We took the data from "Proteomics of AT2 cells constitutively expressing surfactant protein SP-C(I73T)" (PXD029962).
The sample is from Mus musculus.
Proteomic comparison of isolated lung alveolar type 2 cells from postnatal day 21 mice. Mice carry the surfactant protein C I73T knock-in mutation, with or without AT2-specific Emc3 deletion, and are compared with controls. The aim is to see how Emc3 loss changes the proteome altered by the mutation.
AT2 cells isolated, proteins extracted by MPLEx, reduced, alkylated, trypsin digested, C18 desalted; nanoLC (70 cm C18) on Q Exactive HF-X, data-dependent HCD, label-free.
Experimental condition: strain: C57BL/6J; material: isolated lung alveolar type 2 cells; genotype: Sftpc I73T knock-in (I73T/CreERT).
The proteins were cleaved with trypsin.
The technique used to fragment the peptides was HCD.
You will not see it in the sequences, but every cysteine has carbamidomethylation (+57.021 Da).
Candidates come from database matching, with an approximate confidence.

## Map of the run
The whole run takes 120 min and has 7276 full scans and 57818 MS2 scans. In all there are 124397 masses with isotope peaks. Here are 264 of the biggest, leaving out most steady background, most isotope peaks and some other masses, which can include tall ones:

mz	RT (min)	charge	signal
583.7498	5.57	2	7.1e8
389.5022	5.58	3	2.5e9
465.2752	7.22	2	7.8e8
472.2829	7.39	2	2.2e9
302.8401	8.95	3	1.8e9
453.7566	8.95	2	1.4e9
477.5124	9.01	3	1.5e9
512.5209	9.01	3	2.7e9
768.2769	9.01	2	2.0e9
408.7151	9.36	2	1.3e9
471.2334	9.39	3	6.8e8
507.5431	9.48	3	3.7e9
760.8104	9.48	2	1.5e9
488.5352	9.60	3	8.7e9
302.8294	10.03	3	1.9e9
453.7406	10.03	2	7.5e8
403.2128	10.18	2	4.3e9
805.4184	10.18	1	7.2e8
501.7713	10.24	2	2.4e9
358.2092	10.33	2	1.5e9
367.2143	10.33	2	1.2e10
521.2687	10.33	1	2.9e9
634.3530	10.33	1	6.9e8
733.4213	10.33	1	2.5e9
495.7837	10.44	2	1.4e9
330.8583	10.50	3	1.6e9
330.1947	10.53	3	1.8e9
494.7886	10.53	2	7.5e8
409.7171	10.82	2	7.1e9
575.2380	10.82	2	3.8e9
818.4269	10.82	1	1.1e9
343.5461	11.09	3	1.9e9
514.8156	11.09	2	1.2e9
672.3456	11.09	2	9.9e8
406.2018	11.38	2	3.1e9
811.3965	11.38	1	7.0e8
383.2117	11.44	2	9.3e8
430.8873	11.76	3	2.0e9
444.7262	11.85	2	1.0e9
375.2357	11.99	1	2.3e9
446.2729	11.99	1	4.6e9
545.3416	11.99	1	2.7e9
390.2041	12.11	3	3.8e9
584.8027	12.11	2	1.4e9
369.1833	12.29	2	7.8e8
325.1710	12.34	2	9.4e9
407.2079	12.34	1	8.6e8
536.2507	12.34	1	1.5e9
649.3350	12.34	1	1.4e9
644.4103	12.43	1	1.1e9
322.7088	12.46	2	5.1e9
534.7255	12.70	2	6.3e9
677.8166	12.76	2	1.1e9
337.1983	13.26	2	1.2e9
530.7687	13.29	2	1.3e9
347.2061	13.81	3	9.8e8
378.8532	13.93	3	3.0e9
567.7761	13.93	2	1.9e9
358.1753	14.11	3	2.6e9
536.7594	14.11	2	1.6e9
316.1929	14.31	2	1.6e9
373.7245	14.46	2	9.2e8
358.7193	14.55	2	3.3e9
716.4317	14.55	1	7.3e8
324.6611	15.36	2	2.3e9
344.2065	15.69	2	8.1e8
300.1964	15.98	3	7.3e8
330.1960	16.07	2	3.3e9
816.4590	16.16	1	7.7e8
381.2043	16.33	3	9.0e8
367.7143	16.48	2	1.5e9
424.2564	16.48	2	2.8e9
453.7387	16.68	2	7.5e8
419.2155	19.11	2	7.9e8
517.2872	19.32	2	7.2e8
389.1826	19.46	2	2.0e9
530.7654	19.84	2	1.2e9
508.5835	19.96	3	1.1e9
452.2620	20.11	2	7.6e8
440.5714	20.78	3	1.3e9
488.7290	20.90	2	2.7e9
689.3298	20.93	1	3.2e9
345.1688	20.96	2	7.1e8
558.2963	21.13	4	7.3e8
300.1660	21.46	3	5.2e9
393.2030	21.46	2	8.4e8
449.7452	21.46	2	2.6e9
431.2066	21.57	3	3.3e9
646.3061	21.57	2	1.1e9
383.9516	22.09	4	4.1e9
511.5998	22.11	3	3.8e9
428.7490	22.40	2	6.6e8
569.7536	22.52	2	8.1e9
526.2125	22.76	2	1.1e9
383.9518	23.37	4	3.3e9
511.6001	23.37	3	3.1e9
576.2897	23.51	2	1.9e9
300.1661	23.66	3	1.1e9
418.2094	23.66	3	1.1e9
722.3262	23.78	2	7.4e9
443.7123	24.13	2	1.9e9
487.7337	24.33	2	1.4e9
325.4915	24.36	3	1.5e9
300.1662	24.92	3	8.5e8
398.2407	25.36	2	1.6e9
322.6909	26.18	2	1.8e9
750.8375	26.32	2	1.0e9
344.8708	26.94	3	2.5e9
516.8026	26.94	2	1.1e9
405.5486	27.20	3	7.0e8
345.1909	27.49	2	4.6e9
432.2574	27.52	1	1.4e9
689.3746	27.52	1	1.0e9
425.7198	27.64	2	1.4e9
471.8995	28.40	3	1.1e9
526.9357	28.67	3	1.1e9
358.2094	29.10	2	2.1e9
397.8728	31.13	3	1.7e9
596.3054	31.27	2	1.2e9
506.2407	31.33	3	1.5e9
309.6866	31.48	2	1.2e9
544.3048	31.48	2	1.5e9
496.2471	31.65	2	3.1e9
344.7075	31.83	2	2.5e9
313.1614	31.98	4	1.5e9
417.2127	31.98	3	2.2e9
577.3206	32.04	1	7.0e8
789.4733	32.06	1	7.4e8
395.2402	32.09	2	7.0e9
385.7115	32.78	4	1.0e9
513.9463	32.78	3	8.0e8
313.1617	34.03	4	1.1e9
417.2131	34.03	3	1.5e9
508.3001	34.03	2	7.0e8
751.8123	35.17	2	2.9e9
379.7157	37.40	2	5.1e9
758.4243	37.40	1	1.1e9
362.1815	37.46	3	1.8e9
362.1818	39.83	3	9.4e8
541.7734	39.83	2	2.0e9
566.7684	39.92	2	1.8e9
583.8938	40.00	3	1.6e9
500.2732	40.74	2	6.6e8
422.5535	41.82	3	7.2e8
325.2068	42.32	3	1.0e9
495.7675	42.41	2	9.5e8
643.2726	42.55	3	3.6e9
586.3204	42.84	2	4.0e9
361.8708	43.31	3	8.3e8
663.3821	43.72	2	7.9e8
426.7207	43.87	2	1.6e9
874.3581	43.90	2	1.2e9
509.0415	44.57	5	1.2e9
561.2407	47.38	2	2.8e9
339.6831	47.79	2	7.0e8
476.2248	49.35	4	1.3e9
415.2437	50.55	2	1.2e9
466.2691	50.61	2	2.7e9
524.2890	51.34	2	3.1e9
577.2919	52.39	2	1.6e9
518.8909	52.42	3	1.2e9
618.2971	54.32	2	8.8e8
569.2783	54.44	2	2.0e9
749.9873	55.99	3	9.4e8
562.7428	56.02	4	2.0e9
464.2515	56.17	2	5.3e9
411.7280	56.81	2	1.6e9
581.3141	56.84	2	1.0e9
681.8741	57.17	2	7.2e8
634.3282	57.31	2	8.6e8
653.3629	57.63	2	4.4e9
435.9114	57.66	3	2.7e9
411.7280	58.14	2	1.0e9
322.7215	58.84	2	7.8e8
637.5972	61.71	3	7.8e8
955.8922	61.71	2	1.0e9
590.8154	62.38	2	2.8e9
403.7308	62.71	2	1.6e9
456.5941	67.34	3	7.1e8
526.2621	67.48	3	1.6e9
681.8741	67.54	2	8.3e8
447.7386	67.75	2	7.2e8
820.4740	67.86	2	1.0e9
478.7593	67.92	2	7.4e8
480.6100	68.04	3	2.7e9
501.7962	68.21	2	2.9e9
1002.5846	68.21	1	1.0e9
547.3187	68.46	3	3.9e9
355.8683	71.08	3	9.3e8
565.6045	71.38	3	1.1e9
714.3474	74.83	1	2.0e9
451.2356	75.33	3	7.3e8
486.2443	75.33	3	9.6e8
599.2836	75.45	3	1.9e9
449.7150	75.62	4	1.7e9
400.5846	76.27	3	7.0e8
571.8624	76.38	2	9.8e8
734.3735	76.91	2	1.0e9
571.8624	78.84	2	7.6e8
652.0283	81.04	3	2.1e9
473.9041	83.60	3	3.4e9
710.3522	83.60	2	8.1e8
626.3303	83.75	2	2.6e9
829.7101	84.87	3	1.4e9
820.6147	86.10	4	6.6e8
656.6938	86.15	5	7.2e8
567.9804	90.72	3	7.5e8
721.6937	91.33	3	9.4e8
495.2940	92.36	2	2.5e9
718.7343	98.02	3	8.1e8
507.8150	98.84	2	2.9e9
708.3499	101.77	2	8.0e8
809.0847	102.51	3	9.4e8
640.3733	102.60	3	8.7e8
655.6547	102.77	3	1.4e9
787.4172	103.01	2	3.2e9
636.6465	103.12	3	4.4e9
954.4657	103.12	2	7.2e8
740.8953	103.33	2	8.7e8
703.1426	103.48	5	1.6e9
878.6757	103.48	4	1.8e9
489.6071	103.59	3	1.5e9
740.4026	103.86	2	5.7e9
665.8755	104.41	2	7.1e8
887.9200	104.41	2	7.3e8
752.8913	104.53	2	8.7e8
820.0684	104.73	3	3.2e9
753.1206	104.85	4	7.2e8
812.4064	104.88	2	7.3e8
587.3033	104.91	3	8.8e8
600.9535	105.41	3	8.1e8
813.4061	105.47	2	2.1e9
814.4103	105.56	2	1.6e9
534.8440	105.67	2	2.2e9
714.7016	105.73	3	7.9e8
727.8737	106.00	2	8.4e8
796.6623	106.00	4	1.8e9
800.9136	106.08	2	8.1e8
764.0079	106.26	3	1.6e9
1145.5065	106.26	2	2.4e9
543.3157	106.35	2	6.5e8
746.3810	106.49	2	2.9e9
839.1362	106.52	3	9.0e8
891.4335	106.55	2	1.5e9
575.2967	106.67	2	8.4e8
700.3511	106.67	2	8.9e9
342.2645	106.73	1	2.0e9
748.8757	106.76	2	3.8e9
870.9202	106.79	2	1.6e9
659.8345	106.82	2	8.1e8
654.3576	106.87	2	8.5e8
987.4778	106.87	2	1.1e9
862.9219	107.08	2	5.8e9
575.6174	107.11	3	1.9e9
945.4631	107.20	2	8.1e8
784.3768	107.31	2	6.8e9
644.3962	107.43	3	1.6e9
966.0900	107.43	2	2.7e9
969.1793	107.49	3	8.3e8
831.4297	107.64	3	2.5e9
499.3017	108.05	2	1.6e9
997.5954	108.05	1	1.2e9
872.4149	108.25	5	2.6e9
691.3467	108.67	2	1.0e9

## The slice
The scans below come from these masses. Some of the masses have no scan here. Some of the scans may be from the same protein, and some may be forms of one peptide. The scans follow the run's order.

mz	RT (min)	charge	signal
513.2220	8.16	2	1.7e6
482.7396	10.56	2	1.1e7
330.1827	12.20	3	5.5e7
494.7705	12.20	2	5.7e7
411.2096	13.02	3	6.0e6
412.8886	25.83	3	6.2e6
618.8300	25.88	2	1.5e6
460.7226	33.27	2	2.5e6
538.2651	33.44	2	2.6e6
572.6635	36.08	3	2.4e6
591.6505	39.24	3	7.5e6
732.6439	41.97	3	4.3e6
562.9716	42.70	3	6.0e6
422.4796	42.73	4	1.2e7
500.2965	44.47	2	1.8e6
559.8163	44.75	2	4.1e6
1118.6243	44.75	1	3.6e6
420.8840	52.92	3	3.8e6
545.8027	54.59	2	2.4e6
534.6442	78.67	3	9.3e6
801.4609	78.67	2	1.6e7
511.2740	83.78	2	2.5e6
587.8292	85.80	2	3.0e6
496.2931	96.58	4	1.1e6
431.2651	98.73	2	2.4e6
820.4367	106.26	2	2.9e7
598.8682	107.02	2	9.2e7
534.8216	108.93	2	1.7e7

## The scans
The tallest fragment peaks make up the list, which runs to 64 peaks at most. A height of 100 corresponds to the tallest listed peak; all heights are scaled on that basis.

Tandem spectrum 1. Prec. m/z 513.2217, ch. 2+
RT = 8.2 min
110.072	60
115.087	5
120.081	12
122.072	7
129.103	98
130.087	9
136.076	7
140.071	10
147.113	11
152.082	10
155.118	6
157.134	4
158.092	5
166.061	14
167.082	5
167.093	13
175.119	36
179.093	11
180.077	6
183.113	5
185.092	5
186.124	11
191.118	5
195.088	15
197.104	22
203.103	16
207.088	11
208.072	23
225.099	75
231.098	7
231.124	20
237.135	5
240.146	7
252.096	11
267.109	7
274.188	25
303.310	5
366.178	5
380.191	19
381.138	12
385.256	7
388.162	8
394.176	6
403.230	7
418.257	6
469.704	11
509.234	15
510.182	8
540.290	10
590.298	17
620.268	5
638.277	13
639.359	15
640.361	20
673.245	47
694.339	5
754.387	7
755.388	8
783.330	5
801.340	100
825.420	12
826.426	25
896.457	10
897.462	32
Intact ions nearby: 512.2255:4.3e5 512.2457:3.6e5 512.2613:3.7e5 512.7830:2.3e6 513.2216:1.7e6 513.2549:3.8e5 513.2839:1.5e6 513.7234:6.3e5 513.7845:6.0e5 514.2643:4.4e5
Matched peaks:
y1 +K 147.113
y5 509.234
y6 +E 638.277
y7 +Y 801.340
y8²⁺ +H 469.704
b2 +SH 225.099
b3 +Y 388.162
y1-H2O 129.103
y1-NH3 130.087
y2-H2O 186.124
y6-H2O 620.268
y7-H2O 783.330
b2-H2O 207.088
a2 197.104
imm. H 110.072
imm. Y 136.076
Candidate sequences:
* SHYEEGPGK, carrying a sodium ion in place of a proton (+21.982 Da) at an undetermined site | very likely, 90%
Protein: Cytochrome c oxidase subunit 7C, mitochondrial (Cox7c, P17665)

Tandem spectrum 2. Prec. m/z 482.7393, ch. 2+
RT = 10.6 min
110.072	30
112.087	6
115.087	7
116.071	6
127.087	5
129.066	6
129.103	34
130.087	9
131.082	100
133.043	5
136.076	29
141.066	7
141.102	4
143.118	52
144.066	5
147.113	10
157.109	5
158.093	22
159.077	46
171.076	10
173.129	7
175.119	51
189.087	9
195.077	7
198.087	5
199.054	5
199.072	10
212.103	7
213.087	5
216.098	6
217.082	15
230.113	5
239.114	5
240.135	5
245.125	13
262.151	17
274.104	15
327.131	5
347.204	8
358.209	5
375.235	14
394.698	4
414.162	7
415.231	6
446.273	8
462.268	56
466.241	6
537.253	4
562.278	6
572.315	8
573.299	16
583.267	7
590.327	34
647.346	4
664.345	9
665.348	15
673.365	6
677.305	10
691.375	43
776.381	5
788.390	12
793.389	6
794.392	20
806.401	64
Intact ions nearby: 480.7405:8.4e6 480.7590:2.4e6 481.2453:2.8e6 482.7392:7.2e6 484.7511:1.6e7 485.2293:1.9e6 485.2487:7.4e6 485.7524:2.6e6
Matched peaks:
y1 +R 175.119
y2 +S 262.151
y3 +I 375.235
y4 +S 462.268
y5 +Q 590.327
y6 +T 691.375
y7 +D 806.401
b2 +SA 159.077
b3 +D 274.104
y1-H2O 157.109
y1-NH3 158.093
y2-NH3 245.125
y3-NH3 358.209
y5-H2O 572.315
y5-NH3 573.299
y6-H2O 673.365
y7-H2O 788.390
y7-H2O²⁺ 394.698
b2-H2O 141.066
a2 131.082
internal DT-CO 189.087
internal QS-H2O 198.087
internal DT-H2O 199.072
internal TQ-H2O 212.103
internal QS 216.098
internal DT 217.082
internal TQ 230.113
imm. R-NH3 112.087
Candidate sequences:
* SADTQSISR | near certain, 99%
Protein: Glycerol-3-phosphate dehydrogenase, mitochondrial (Gpd2, Q64521)

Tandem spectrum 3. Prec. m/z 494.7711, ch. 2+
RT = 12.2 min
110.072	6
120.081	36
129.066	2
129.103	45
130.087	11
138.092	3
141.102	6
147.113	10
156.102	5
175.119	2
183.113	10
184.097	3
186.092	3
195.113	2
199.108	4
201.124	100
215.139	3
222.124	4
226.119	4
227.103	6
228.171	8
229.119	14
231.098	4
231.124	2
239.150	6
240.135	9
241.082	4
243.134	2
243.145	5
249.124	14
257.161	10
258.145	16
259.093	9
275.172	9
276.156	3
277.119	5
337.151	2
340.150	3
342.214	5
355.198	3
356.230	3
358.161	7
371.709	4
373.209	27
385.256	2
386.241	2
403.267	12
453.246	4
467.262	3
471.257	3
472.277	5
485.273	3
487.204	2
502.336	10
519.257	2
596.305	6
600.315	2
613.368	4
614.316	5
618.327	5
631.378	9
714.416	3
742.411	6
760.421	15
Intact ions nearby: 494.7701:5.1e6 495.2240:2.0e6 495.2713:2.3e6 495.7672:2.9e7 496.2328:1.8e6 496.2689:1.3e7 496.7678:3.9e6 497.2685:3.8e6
Matched peaks:
y1 +K 147.113
y2 +Q 275.172
y3 +K 403.267
y4 +V 502.336
y5 +E 631.378
y6 +E 760.421
b2 +DL 229.119
b3 +E 358.161
b4 +E 487.204
y1-H2O 129.103
y1-NH3 130.087
y2-H2O 257.161
y2-NH3 258.145
y3-H2O 385.256
y3-NH3 386.241
y5-H2O 613.368
y6-H2O 742.411
y6-H2O²⁺ 371.709
b3-H2O 340.150
a2 201.124
internal LE-CO 215.139
internal VK 228.171
internal EE-CO 231.098
internal EE-H2O 241.082
internal LE 243.134
internal EE 259.093
internal VKQ 356.230
internal EVKQ 485.273
Candidate sequences:
* DLEEVKQK | near certain, 99%
Protein: Apolipoprotein A-I (APOA1, P15497, Bos taurus), a common contaminant

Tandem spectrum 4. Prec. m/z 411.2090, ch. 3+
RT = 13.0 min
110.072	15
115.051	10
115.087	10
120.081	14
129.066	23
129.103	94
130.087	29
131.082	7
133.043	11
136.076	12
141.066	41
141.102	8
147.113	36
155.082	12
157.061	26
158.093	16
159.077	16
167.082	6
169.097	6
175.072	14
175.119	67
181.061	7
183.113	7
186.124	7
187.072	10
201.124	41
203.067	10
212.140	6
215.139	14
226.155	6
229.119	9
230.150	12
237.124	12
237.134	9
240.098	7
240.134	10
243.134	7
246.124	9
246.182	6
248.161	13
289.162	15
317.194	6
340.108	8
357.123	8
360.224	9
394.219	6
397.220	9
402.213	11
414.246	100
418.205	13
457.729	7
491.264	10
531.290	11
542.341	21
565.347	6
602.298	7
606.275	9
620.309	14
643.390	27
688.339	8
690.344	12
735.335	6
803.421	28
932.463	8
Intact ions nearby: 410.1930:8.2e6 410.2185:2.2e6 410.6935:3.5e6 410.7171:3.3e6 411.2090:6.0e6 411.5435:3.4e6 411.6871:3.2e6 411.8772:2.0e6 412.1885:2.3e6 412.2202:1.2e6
Matched peaks:
y1 +R 175.119
y3 +AA 317.194
y4 +P 414.246
y5 +K 542.341
y6 +T 643.390
y7 +C 803.421
y7²⁺ 402.213
y8 +E 932.463
b2 +AD 187.072
y1-NH3 158.093
y4-NH3 397.220
y8-H2O²⁺ 457.729
a2 159.077
internal PAA 240.134
imm. C(cam) 133.043
Candidate sequences:
* ADLECTKPAAR | near certain, 99%
Protein: Complement C3 (C3, P01027)

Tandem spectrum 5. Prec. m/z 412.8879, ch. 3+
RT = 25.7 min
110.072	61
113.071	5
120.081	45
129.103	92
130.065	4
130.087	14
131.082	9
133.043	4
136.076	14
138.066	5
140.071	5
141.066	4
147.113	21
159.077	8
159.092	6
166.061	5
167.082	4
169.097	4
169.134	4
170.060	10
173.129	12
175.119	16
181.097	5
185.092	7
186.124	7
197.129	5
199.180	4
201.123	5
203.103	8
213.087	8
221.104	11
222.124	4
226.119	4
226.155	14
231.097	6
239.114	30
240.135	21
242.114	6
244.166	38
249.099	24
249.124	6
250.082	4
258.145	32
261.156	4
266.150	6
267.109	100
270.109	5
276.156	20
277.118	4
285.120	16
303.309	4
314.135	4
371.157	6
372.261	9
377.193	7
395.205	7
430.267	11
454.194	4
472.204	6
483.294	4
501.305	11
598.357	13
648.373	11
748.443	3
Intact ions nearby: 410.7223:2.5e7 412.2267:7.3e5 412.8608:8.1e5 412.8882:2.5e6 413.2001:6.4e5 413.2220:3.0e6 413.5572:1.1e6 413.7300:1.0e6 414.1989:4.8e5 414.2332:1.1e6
Matched peaks:
y1 +K 147.113
y2 +P 244.166
y3 +K 372.261
y4 +E 501.305
y5 +F 648.373
b2 +TG 159.077
y1-H2O 129.103
y1-NH3 130.087
y2-H2O 226.155
y4-H2O 483.294
b2-H2O 141.066
b3-H2O 242.114
b4-H2O 371.157
b5-H2O 472.204
a2 131.082
imm. F 120.081
Candidate sequences:
* TGTETVFEKPK | near certain, 99%
Protein: Musculoskeletal embryonic nuclear protein 1 (Mustn1, Q99JI1)

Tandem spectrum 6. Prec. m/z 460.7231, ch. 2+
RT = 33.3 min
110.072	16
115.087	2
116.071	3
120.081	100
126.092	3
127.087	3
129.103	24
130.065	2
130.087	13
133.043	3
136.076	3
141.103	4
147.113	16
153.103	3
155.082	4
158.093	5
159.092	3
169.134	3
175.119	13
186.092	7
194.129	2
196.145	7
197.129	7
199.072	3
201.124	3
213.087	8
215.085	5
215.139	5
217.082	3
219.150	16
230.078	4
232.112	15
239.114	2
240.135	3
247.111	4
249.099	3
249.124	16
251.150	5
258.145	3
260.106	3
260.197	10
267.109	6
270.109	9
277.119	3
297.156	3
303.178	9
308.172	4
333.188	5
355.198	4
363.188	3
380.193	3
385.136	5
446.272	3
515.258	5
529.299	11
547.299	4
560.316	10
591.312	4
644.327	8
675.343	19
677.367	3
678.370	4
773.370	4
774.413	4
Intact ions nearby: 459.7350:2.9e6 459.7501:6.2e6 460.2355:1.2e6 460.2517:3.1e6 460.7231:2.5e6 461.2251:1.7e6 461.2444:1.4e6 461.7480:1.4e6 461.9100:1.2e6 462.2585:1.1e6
Matched peaks:
y1 +K 147.113
y2 +L 260.197
y5 +GPD 529.299
y6 +D 644.327
y7 +E 773.370
b2 +FE 277.119
y1-H2O 129.103
y1-NH3 130.087
a2 249.124
internal DGP 270.109
internal DGPD 385.136
imm. F 120.081
Candidate sequences:
* FEDGPDLK | near certain, 98%
Protein: Sorting nexin-7 (Snx7, Q9CY18)

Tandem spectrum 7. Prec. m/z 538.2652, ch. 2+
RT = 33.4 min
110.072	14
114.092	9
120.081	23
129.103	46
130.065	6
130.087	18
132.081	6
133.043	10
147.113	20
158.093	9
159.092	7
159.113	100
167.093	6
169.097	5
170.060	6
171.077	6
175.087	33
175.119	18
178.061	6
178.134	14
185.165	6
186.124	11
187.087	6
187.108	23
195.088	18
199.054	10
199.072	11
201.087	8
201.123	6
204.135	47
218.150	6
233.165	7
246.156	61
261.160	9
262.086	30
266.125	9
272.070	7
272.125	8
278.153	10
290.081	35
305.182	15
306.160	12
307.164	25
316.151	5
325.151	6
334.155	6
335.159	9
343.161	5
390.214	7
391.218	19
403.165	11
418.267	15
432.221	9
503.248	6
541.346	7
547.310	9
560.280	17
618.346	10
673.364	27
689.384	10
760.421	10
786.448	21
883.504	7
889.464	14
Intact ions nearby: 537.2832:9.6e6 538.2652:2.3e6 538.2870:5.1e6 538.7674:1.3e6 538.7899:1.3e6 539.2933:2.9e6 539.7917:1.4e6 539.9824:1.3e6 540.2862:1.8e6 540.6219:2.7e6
Matched peaks:
y1 +R 175.119
y2 +A 246.156
y4 +AD 432.221
y5 +Q 560.280
y6 +L 673.364
y7 +I 786.448
b2 +CE 290.081
b3 +I 403.165
y1-NH3 158.093
b2-H2O 272.070
a1 133.043
a2 262.086
Candidate sequences:
* CEILQADAR | near certain, 99%
Protein: Kelch-like ECH-associated protein 1 (Keap1, Q9Z2X8)

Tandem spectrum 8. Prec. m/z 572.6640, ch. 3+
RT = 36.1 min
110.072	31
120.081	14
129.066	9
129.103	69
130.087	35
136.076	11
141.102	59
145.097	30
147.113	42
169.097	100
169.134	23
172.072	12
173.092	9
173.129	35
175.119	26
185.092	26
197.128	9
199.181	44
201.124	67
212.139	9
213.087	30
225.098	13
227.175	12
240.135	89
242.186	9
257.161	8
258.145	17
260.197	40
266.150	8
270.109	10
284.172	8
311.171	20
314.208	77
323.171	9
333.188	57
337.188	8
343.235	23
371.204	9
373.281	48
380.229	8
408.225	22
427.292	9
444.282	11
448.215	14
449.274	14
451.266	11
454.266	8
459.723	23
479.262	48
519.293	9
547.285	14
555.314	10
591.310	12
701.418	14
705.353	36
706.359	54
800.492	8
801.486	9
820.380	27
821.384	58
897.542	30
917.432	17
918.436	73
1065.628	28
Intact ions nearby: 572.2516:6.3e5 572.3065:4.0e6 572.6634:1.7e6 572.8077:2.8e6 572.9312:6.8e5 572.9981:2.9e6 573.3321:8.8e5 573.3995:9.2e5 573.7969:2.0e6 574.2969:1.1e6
Matched peaks:
y1 +K 147.113
y3 +PV 343.235
y4 +T 444.282
y6 +EK 701.418
y7 +V 800.492
y8 +P 897.542
y8²⁺ 449.274
y10 +PA 1065.628
b2 +TA 173.092
y1-H2O 129.103
y1-NH3 130.087
b4-H2O 323.171
a2 145.097
Candidate sequences:
* TAPAAPAAPAPVEKTPVK | very likely, 90%
Protein: Histone H1.3 (H1-3, P43277)

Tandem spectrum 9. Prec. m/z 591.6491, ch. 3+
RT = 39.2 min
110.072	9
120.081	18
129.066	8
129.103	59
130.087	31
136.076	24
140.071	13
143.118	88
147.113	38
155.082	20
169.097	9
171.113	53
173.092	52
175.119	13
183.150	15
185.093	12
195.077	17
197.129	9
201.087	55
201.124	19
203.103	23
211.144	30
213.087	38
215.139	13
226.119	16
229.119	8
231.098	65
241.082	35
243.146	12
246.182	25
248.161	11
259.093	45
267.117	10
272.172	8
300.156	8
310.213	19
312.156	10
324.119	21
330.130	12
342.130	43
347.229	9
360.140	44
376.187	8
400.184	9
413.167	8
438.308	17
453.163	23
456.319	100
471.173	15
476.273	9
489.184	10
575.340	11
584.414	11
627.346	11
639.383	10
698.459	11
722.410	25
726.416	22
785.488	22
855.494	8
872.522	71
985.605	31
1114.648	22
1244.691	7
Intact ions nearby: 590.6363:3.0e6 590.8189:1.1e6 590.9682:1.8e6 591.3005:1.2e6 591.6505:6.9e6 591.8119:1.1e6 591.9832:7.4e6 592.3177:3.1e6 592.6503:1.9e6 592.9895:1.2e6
Matched peaks:
y1 +K 147.113
y2 +V 246.182
y4 +PL 456.319
y5 +K 584.414
y6 +N 698.459
y7 +S 785.488
y8 +S 872.522
y9 +I 985.605
y10 +E 1114.648
b2 +VA 171.113
b3 +E 300.156
y1-H2O 129.103
y1-NH3 130.087
y4-H2O 438.308
y8-NH3 855.494
a2 143.118
internal PLV 310.213
internal AEE 330.130
internal EET-H2O 342.130
internal EET 360.140
internal EETE 489.184
Candidate sequences:
* VAEETEEISSNKPLVK | near certain, 99%
Protein: Craniofacial development protein 1 (Cfdp1, O88271)

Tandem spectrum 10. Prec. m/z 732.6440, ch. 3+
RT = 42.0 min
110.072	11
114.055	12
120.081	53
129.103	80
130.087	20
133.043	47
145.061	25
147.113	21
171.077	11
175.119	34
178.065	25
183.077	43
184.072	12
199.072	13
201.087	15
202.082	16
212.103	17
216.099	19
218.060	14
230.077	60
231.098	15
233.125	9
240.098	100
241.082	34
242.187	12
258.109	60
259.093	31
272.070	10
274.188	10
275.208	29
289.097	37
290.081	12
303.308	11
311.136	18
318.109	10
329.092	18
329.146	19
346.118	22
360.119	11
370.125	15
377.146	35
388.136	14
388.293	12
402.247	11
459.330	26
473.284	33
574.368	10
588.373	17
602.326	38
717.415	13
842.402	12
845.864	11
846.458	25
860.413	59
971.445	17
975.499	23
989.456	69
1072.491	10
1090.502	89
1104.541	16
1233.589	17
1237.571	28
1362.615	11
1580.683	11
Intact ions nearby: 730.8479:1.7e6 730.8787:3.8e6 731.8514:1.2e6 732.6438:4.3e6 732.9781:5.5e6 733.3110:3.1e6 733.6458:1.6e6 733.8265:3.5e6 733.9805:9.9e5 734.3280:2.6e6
Matched peaks:
y1 +K 147.113
y2 +K 275.208
y3 +L 388.293
y4 +A 459.330
y5 +E 588.373
y6 +E 717.415
y7 +E 846.458
y8 +E 975.499
y9 +E 1104.541
y10 +E 1233.589
b1 +(ac)-A 114.055
b2 +S 201.087
b3 +G 258.109
b4 +A 329.146
y1-H2O 129.103
y1-NH3 130.087
y14-NH3²⁺ 845.864
b2-H2O 183.077
b3-H2O 240.098
b4-H2O 311.136
internal SGA 216.099
internal GAC 289.097
internal CQG 346.118
internal EEE-H2O 370.125
internal EEE 388.136
imm. C(cam) 133.043
Candidate sequences:
* (ac)-ASGACQGCEEEEEEEALKK | near certain, 99%
Protein: Leucine-rich repeat serine/threonine-protein kinase 2 (Lrrk2, Q5S006)

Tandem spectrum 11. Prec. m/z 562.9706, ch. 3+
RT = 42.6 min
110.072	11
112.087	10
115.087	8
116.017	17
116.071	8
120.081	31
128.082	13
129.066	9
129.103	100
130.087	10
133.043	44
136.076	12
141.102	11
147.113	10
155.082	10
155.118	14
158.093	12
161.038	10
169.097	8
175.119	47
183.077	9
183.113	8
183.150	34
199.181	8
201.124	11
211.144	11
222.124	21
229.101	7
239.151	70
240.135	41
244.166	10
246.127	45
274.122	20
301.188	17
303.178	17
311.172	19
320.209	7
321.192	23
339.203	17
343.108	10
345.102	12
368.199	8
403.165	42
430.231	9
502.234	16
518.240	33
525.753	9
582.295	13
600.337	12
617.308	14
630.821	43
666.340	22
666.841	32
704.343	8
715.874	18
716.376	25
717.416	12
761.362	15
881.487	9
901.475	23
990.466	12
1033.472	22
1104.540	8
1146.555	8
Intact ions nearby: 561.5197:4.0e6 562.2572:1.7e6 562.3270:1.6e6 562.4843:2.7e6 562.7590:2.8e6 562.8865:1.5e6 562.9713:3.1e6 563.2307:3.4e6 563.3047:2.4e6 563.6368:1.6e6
Matched peaks:
y1 +R 175.119
y3 +GA 303.178
y6²⁺ +FRE 368.199
y9²⁺ +GEE 525.753
y10²⁺ +L 582.295
y11²⁺ +P 630.821
y12²⁺ +A 666.340
y13²⁺ +V 715.874
y1-NH3 158.093
y9-NH3 1033.472
y10-NH3 1146.555
b2-H2O 239.151
b2-NH3 240.135
b3-NH3 339.203
imm. R-NH3 112.087
imm. F 120.081
y12²⁺ M+1 666.841
y13²⁺ M+1 716.376
Candidate sequences:
* QKVAPLGEEFREGAR | near certain, 99%
Protein: Apolipoprotein A-I (APOA1, P15497, Bos taurus), a common contaminant

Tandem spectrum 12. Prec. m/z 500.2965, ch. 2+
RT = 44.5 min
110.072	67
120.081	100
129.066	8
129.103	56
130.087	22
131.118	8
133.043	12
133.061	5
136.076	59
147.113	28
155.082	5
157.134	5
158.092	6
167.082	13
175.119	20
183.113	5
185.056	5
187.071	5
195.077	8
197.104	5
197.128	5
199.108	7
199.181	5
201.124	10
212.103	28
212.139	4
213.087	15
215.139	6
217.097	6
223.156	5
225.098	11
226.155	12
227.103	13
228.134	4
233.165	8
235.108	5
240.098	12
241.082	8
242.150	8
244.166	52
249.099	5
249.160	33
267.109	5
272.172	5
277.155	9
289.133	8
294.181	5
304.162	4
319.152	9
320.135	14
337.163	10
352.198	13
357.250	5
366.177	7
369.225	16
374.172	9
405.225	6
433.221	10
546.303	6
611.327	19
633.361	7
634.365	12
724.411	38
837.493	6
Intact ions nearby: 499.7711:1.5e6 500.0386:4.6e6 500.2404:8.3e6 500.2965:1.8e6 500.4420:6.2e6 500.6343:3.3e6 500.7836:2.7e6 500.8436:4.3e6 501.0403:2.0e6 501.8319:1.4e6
Matched peaks: none
Candidate sequences: no peptide assigned

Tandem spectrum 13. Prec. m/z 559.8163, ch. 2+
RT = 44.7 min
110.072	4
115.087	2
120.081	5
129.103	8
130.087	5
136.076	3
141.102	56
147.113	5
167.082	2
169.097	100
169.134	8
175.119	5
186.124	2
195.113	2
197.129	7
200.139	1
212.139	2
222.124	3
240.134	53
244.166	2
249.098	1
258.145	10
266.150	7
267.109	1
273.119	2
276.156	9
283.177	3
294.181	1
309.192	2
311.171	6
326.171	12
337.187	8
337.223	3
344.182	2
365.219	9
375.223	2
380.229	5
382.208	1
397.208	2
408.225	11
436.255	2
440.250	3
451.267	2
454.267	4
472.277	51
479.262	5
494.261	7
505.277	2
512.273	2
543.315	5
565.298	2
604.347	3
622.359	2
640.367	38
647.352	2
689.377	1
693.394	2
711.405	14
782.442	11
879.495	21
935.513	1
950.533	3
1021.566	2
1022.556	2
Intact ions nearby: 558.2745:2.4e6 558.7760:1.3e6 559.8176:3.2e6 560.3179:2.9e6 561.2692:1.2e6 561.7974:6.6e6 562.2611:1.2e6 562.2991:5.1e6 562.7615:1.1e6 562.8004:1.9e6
Matched peaks:
y1 +K 147.113
y2 +E 276.156
y3 +V 375.223
y4 +P 472.277
y5 +A 543.315
y6 +P 640.367
y7 +A 711.405
y8 +A 782.442
y9 +P 879.495
y9²⁺ 440.250
y10 +A 950.533
y11 +A 1021.566
b2 +PA 169.097
b3 +A 240.134
b4 +P 337.187
b5 +A 408.225
b6 +A 479.262
b8 +PA 647.352
y1-H2O 129.103
y1-NH3 130.087
y2-H2O 258.145
y4-H2O 454.267
y6-H2O 622.359
y7-H2O 693.394
b3-H2O 222.124
a2 141.102
a3 212.139
a4 309.192
a5 380.229
a6 451.267
internal PV-CO 169.134
internal PV 197.129
internal PAP 266.150
internal AAPA 311.171
internal PVE 326.171
internal PAPV 365.219
internal APVE 397.208
internal PAPVE 494.261
internal PAAPAP 505.277
Candidate sequences:
* PAAPAAPAPVEK | near certain, 99%
Protein: Histone H1.3 (H1-3, P43277)

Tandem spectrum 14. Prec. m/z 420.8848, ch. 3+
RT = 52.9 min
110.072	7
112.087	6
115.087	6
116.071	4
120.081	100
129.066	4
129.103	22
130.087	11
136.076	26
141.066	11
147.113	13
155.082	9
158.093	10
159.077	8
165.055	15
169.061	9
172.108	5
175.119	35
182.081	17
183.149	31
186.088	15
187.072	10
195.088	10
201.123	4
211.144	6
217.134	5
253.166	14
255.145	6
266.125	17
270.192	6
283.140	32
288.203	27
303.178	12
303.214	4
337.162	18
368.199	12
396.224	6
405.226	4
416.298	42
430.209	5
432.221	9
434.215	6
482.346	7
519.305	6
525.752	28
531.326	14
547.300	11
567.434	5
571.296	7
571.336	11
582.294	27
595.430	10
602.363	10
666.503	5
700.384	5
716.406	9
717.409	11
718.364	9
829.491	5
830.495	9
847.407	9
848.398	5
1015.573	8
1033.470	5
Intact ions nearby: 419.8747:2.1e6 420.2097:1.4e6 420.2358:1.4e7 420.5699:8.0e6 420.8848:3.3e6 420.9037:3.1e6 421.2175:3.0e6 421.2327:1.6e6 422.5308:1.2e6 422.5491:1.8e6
Relative to scan 11, this peptide measures about 426.26 Da lighter. The peaks in common include that scan's y1, y3, y6²⁺, y9²⁺ and y10²⁺.
Matched peaks:
y1 +R 175.119
y3 +GA 303.178
y4 +E 432.221
y6²⁺ +FR 368.199
y9²⁺ +GEE 525.752
y10²⁺ +L 582.294
b2 +PL 211.144
y1-NH3 158.093
y5-NH3 571.296
y6-NH3 718.364
y7-NH3 847.407
y9-NH3 1033.470
a2 183.149
imm. R-NH3 112.087
imm. F 120.081
Candidate sequences:
* PLGEEFREGAR | near certain, 99%
Protein: Apolipoprotein A-I (APOA1, P15497, Bos taurus), a common contaminant

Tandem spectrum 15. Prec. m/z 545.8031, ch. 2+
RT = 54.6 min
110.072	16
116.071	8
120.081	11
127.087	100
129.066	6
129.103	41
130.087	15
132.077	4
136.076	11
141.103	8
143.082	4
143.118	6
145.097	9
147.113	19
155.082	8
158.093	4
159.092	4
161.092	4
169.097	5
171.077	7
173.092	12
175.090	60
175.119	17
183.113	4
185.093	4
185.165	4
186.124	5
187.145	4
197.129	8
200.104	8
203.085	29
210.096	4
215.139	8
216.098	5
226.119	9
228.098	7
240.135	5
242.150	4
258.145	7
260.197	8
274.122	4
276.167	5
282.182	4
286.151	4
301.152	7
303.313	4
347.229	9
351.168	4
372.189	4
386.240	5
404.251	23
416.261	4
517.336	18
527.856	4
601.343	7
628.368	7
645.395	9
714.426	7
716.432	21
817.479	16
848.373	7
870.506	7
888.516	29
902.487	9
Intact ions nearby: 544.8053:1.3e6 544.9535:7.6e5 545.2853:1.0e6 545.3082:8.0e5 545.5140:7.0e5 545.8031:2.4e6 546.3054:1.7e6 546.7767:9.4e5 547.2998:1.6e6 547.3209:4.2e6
Matched peaks:
y1 +K 147.113
y2 +L 260.197
y3 +S 347.229
y4 +G 404.251
y5 +L 517.336
y6 +Q 645.395
y7 +A 716.432
y8 +T 817.479
y9 +A 888.516
b2 +AM 203.085
b3 +A 274.122
y1-H2O 129.103
y1-NH3 130.087
y4-H2O 386.240
y6-NH3 628.368
y9-H2O 870.506
a2 175.090
internal LGS-H2O 240.135
internal LGS 258.145
internal TAQ 301.152
internal ATAQ 372.189
Candidate sequences:
* AMATAQLGSLK | near certain, 99%
Protein: Leucine-rich repeat serine/threonine-protein kinase 2 (Lrrk2, Q5S006)

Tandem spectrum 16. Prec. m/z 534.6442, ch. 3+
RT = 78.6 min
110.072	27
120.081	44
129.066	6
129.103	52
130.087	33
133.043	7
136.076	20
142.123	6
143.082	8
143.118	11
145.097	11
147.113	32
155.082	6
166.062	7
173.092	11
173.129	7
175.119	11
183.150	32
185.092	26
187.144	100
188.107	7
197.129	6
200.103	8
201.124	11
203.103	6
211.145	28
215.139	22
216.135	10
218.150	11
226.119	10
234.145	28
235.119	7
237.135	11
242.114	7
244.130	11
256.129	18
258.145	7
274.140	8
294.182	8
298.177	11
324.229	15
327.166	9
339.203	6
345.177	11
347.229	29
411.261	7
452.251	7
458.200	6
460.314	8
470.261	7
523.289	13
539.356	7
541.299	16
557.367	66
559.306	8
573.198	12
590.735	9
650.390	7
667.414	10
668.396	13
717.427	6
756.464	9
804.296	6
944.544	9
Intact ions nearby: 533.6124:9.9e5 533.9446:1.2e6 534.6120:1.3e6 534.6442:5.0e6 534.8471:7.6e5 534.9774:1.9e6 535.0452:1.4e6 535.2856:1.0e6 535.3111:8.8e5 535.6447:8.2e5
Matched peaks:
y1 +K 147.113
y2 +S 234.145
y3 +L 347.229
y4 +I 460.314
y5 +P 557.367
y7 +AQ 756.464
y9 +ST 944.544
b2 +TL 215.139
b6 559.306
y1-H2O 129.103
y1-NH3 130.087
y2-H2O 216.135
y5-H2O 539.356
y6-H2O 667.414
y6-NH3 668.396
b2-H2O 197.129
b3-H2O 298.177
b5-H2O 470.261
b6-H2O 541.299
a2 187.144
internal AA 143.082
internal TA-CO 145.097
internal TA-H2O 155.082
internal TA 173.092
internal LS-CO 173.129
internal PI-CO 183.150
internal TT-H2O 185.092
internal AQ 200.103
internal LS 201.124
internal TT 203.103
internal PI 211.145
internal QP 226.119
internal TAA 244.130
internal TTA-H2O 256.129
internal AVS 258.145
internal TTA 274.140
internal PIL 324.229
internal QPI 339.203
internal TTAA 345.177
internal PILS 411.261
Candidate sequences:
* TLTTAAVSTAQPILSK | near certain, 99%
Protein: Perilipin-3 (Plin3, Q9DBG5)

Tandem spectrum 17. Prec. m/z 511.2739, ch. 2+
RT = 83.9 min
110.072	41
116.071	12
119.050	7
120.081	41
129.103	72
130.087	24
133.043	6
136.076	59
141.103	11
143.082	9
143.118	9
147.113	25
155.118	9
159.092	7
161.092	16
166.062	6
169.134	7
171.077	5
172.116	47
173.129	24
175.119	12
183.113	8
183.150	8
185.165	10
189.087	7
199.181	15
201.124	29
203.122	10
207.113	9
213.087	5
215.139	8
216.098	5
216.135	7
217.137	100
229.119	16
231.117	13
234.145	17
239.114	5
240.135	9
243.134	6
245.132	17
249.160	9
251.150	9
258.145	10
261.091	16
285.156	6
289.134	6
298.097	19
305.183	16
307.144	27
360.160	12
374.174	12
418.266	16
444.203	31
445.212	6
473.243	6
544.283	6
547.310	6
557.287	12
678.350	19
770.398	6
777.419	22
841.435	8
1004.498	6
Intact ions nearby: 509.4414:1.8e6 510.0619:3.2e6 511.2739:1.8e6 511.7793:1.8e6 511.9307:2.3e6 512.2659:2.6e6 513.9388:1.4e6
Matched peaks:
y1 +K 147.113
y2 +S 234.145
y3 +A 305.183
y4 +L 418.266
y5 +E 547.310
y6 +M 678.350
y7 +V 777.419
b2 +ML 245.132
y1-H2O 129.103
y1-NH3 130.087
y2-H2O 216.135
y4-NH3²⁺ 201.124
b7-H2O 770.398
a2 217.137
internal VME 360.160
internal MEL 374.174
internal MELA 445.212
internal LVME 473.243
Candidate sequences:
* MLVMELASK | near certain, 99%
Protein: Leucine-rich repeat serine/threonine-protein kinase 2 (Lrrk2, Q5S006)
Further peaks fit a co-eluting peptide: TSLDLYANVIHCK, 3+, precursor 511.93. Ions: b2 189.087, y2 307.144, y3 444.203, y4 557.287, y7 841.435, y8 1004.498

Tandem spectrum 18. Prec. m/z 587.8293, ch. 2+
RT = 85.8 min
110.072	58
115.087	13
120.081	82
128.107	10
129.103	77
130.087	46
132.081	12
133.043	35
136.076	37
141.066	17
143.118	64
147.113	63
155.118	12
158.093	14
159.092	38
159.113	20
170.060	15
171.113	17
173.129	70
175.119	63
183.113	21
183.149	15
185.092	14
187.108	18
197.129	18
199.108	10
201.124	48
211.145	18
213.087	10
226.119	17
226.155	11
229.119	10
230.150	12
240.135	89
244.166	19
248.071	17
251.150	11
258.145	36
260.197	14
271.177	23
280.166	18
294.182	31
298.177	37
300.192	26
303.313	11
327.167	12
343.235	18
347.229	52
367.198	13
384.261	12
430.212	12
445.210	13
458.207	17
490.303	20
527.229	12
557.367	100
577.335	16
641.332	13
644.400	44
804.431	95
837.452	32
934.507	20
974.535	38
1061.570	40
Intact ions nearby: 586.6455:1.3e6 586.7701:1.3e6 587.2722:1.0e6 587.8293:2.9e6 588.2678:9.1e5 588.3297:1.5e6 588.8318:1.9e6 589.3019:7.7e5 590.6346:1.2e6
Matched peaks:
y1 +K 147.113
y2 +L 260.197
y3 +S 347.229
y5 +PL 557.367
y6 +S 644.400
y7 +C 804.431
y9 +GI 974.535
y10 +S 1061.570
b2 +IS 201.124
b3 +G 258.145
y1-H2O 129.103
y1-NH3 130.087
b2-H2O 183.113
b3-H2O 240.135
a2 173.129
a3 230.150
internal GI-CO 143.118
internal GI 171.113
internal PL-CO 183.149
internal SP 185.092
internal PL 211.145
internal CS 248.071
internal SPL-H2O 280.166
internal SPL 298.177
internal ICSP 458.207
imm. C(cam) 133.043
Candidate sequences:
* ISGICSPLSLK | near certain, 99%
Protein: Leucine-rich repeat serine/threonine-protein kinase 2 (Lrrk2, Q5S006)

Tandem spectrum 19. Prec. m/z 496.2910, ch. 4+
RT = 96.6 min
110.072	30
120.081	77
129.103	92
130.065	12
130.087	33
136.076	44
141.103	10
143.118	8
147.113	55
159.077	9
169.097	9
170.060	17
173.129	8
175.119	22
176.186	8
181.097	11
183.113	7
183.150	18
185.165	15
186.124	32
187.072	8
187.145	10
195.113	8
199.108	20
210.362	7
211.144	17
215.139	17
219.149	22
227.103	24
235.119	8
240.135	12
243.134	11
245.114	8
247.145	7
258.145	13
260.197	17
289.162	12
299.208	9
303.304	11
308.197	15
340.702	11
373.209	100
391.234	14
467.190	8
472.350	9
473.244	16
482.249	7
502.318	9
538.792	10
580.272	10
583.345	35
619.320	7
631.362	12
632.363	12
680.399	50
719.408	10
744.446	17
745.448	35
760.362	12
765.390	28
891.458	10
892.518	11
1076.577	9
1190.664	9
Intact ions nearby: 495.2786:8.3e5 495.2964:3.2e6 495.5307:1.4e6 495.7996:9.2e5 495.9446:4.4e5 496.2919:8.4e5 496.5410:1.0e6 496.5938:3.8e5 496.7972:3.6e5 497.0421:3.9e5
Matched peaks:
y1 +K 147.113
y3 +PE 373.209
y5 +PL 583.345
y6 +P 680.399
y6²⁺ 340.702
b2 +GK 186.124
b3 +L 299.208
b7 765.390
b9²⁺ +PT 482.249
b10 +L 1076.577
b10²⁺ 538.792
y1-H2O 129.103
y1-NH3 130.087
y2-H2O 258.145
b2-NH3 169.097
b3-H2O²⁺ 141.103
b9-H2O²⁺ 473.244
internal IPP 308.197
internal EEAH 467.190
imm. H 110.072
Candidate sequences:
* GKLEEAHPTLIIPPLPEK | near certain, 99%
Protein: Sorting nexin-7 (Snx7, Q9CY18)

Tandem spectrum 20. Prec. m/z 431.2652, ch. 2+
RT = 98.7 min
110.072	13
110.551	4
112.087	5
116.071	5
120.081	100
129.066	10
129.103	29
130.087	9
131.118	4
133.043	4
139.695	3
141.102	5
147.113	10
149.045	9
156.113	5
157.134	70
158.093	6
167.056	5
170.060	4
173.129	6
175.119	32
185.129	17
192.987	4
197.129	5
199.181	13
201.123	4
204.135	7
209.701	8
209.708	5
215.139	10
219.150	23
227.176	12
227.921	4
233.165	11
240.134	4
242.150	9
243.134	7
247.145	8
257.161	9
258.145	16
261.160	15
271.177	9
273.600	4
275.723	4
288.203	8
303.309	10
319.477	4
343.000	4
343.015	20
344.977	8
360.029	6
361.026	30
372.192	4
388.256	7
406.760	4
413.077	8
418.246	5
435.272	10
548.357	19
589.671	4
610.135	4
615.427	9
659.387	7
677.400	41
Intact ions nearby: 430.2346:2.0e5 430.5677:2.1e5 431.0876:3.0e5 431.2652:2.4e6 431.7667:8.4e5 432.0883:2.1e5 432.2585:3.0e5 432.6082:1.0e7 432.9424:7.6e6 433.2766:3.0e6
Matched peaks:
y1 +R 175.119
y2 +I 288.203
y3 +F 435.272
y4 +L 548.357
y5 +E 677.400
b2 +AI 185.129
y1-NH3 158.093
y2-NH3 271.177
y3-NH3 418.246
y5-H2O 659.387
a2 157.134
internal IE-CO 215.139
internal LF-CO 233.165
internal IE 243.134
internal LF 261.160
imm. R-NH3 112.087
imm. F 120.081
Candidate sequences:
* AIELFIR | very likely, 95%
Protein: Conserved oligomeric Golgi complex subunit 5 (Cog5, Q8C0L8)

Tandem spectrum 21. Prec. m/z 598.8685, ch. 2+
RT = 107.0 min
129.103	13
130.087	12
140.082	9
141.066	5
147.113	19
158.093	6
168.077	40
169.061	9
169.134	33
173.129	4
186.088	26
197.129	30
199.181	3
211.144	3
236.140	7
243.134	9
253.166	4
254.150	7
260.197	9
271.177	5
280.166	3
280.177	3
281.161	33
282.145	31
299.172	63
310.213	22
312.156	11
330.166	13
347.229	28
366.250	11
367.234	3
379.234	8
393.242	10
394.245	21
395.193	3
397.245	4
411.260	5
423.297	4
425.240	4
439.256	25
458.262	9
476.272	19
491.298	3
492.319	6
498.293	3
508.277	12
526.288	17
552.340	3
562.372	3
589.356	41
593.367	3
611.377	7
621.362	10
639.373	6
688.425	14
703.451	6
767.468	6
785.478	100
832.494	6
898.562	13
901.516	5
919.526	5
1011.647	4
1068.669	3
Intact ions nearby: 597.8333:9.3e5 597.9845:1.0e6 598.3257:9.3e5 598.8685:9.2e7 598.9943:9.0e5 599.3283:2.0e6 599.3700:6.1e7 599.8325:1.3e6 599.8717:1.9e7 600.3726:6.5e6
Matched peaks:
y1 +K 147.113
y2 +L 260.197
y3 +S 347.229
y4 +E 476.272
y5 +L 589.356
y6 +V 688.425
y7 +P 785.478
y7²⁺ 393.242
y8 +L 898.562
y9 +L 1011.647
y10 +G 1068.669
b2 +QG 186.088
b3 +L 299.172
y1-H2O 129.103
y1-NH3 130.087
y4-H2O 458.262
y7-H2O 767.468
b2-H2O 168.077
b2-NH3 169.061
b3-H2O 281.161
b3-NH3 282.145
b4-H2O 394.245
b5-H2O 491.298
b7-H2O 703.451
b8-H2O 832.494
b9-H2O 919.526
a2 158.093
a3 271.177
internal PV-CO 169.134
internal PV 197.129
internal LP 211.144
internal LE 243.134
internal LPV 310.213
internal LES-H2O 312.156
internal LES 330.166
internal LLPV 423.297
internal PVLE 439.256
internal PVLES 526.288
internal PVLESL 639.373
Candidate sequences:
* QGLLPVLESLK | near certain, 99%
Protein: Apolipoprotein A-I (APOA1, P15497, Bos taurus), a common contaminant

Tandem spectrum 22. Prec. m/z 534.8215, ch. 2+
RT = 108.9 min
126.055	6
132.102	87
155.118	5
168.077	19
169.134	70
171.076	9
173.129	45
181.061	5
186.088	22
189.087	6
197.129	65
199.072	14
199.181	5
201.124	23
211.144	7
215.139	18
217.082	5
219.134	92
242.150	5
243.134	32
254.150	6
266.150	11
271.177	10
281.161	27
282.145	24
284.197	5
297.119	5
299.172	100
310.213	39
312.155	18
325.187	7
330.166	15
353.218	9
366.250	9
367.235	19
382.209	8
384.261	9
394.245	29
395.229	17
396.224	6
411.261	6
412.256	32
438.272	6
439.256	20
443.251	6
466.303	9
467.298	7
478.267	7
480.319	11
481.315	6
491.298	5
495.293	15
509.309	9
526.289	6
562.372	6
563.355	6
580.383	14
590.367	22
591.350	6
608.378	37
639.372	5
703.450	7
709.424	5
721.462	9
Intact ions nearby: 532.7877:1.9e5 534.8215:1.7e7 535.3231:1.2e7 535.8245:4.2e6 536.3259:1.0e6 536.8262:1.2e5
Against scan 21, the neutral mass is about 128.09 Da lighter. Shared peaks include scan 21's b2 and b3. Shifted by that mass: that scan's y2 to 132.102 (y1 here), y3 to 219.134 (y2 here).
Matched peaks:
y1 +L 132.102
y2 +S 219.134
b2 +QG 186.088
b3 +L 299.172
b4 +L 412.256
b5 +P 509.309
b6 +V 608.378
b7 +L 721.462
y2-H2O 201.124
y3-H2O 330.166
y4-H2O 443.251
y6-H2O 639.372
b2-H2O 168.077
b3-H2O 281.161
b3-NH3 282.145
b4-H2O 394.245
b4-NH3 395.229
b5-H2O 491.298
b6-H2O 590.367
b6-NH3 591.350
b7-H2O 703.450
a3 271.177
a4 384.261
a5 481.315
a6 580.383
internal PV-CO 169.134
internal ES-CO 189.087
internal PV 197.129
internal ES-H2O 199.072
internal LP 211.144
internal LE-CO 215.139
internal ES 217.082
internal LE 243.134
internal GLL 284.197
internal LPV 310.213
internal PVLE 439.256
internal PVLES 526.289
Candidate sequences:
* QGLLPVLESL | near certain, 99%
Protein: Apolipoprotein A-I (APOA1, P15497, Bos taurus), a common contaminant

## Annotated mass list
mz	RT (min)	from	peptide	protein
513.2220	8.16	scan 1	SHYEEGPGK plus a sodium ion in place of a proton (+21.982 Da), site not determined	Cox7c
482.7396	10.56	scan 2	SADTQSISR	Gpd2
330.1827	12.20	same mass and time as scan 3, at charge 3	DLEEVKQK	APOA1 of Bos taurus, a contaminant
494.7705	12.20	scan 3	DLEEVKQK	APOA1 of Bos taurus, a contaminant
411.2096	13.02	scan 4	ADLECTKPAAR	C3
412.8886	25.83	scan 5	TGTETVFEKPK	Mustn1
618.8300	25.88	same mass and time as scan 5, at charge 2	TGTETVFEKPK	Mustn1
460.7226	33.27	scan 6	FEDGPDLK	Snx7
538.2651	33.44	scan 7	CEILQADAR	Keap1
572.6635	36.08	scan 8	TAPAAPAAPAPVEKTPVK	H1-3
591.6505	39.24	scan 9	VAEETEEISSNKPLVK	Cfdp1
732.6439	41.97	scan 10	(ac)-ASGACQGCEEEEEEEALKK	Lrrk2
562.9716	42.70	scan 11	QKVAPLGEEFREGAR	APOA1 of Bos taurus, a contaminant
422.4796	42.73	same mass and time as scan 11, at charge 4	QKVAPLGEEFREGAR	APOA1 of Bos taurus, a contaminant
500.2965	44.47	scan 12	unlabelled	-
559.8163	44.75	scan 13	PAAPAAPAPVEK	H1-3
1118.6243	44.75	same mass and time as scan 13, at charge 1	PAAPAAPAPVEK	H1-3
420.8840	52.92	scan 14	PLGEEFREGAR	APOA1 of Bos taurus, a contaminant
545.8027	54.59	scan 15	AMATAQLGSLK	Lrrk2
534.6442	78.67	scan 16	TLTTAAVSTAQPILSK	Plin3
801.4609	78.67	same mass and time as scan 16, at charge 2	TLTTAAVSTAQPILSK	Plin3
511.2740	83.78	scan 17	MLVMELASK	Lrrk2
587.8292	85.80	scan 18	ISGICSPLSLK	Lrrk2
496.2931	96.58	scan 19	GKLEEAHPTLIIPPLPEK	Snx7
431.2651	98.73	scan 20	AIELFIR	Cog5
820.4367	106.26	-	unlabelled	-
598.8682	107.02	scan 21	QGLLPVLESLK	APOA1 of Bos taurus, a contaminant
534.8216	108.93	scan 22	QGLLPVLESL	APOA1 of Bos taurus, a contaminant

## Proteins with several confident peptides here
- Scans 3, 11, 14, 21 and 22: 5 peptides of Apolipoprotein A-I (APOA1, P15497, Bos taurus), a common contaminant. These scans cover residues 112-119, 140-154 and 238-248 of its 265 residues.
- Scans 6 and 19: 2 peptides of Sorting nexin-7 (Snx7, Q9CY18). These scans cover residues 23-30 and 82-99 of its 387 residues.
- Scans 8 and 13: 2 peptides of Histone H1.3 (H1-3, P43277). These scans cover residues 4-21 of its 221 residues.
- Scans 10, 15, 17 and 18: 4 peptides of Leucine-rich repeat serine/threonine-protein kinase 2 (Lrrk2, Q5S006). These scans cover residues 2-20, 1119-1129, 1944-1952 and 2457-2467 of its 2527 residues.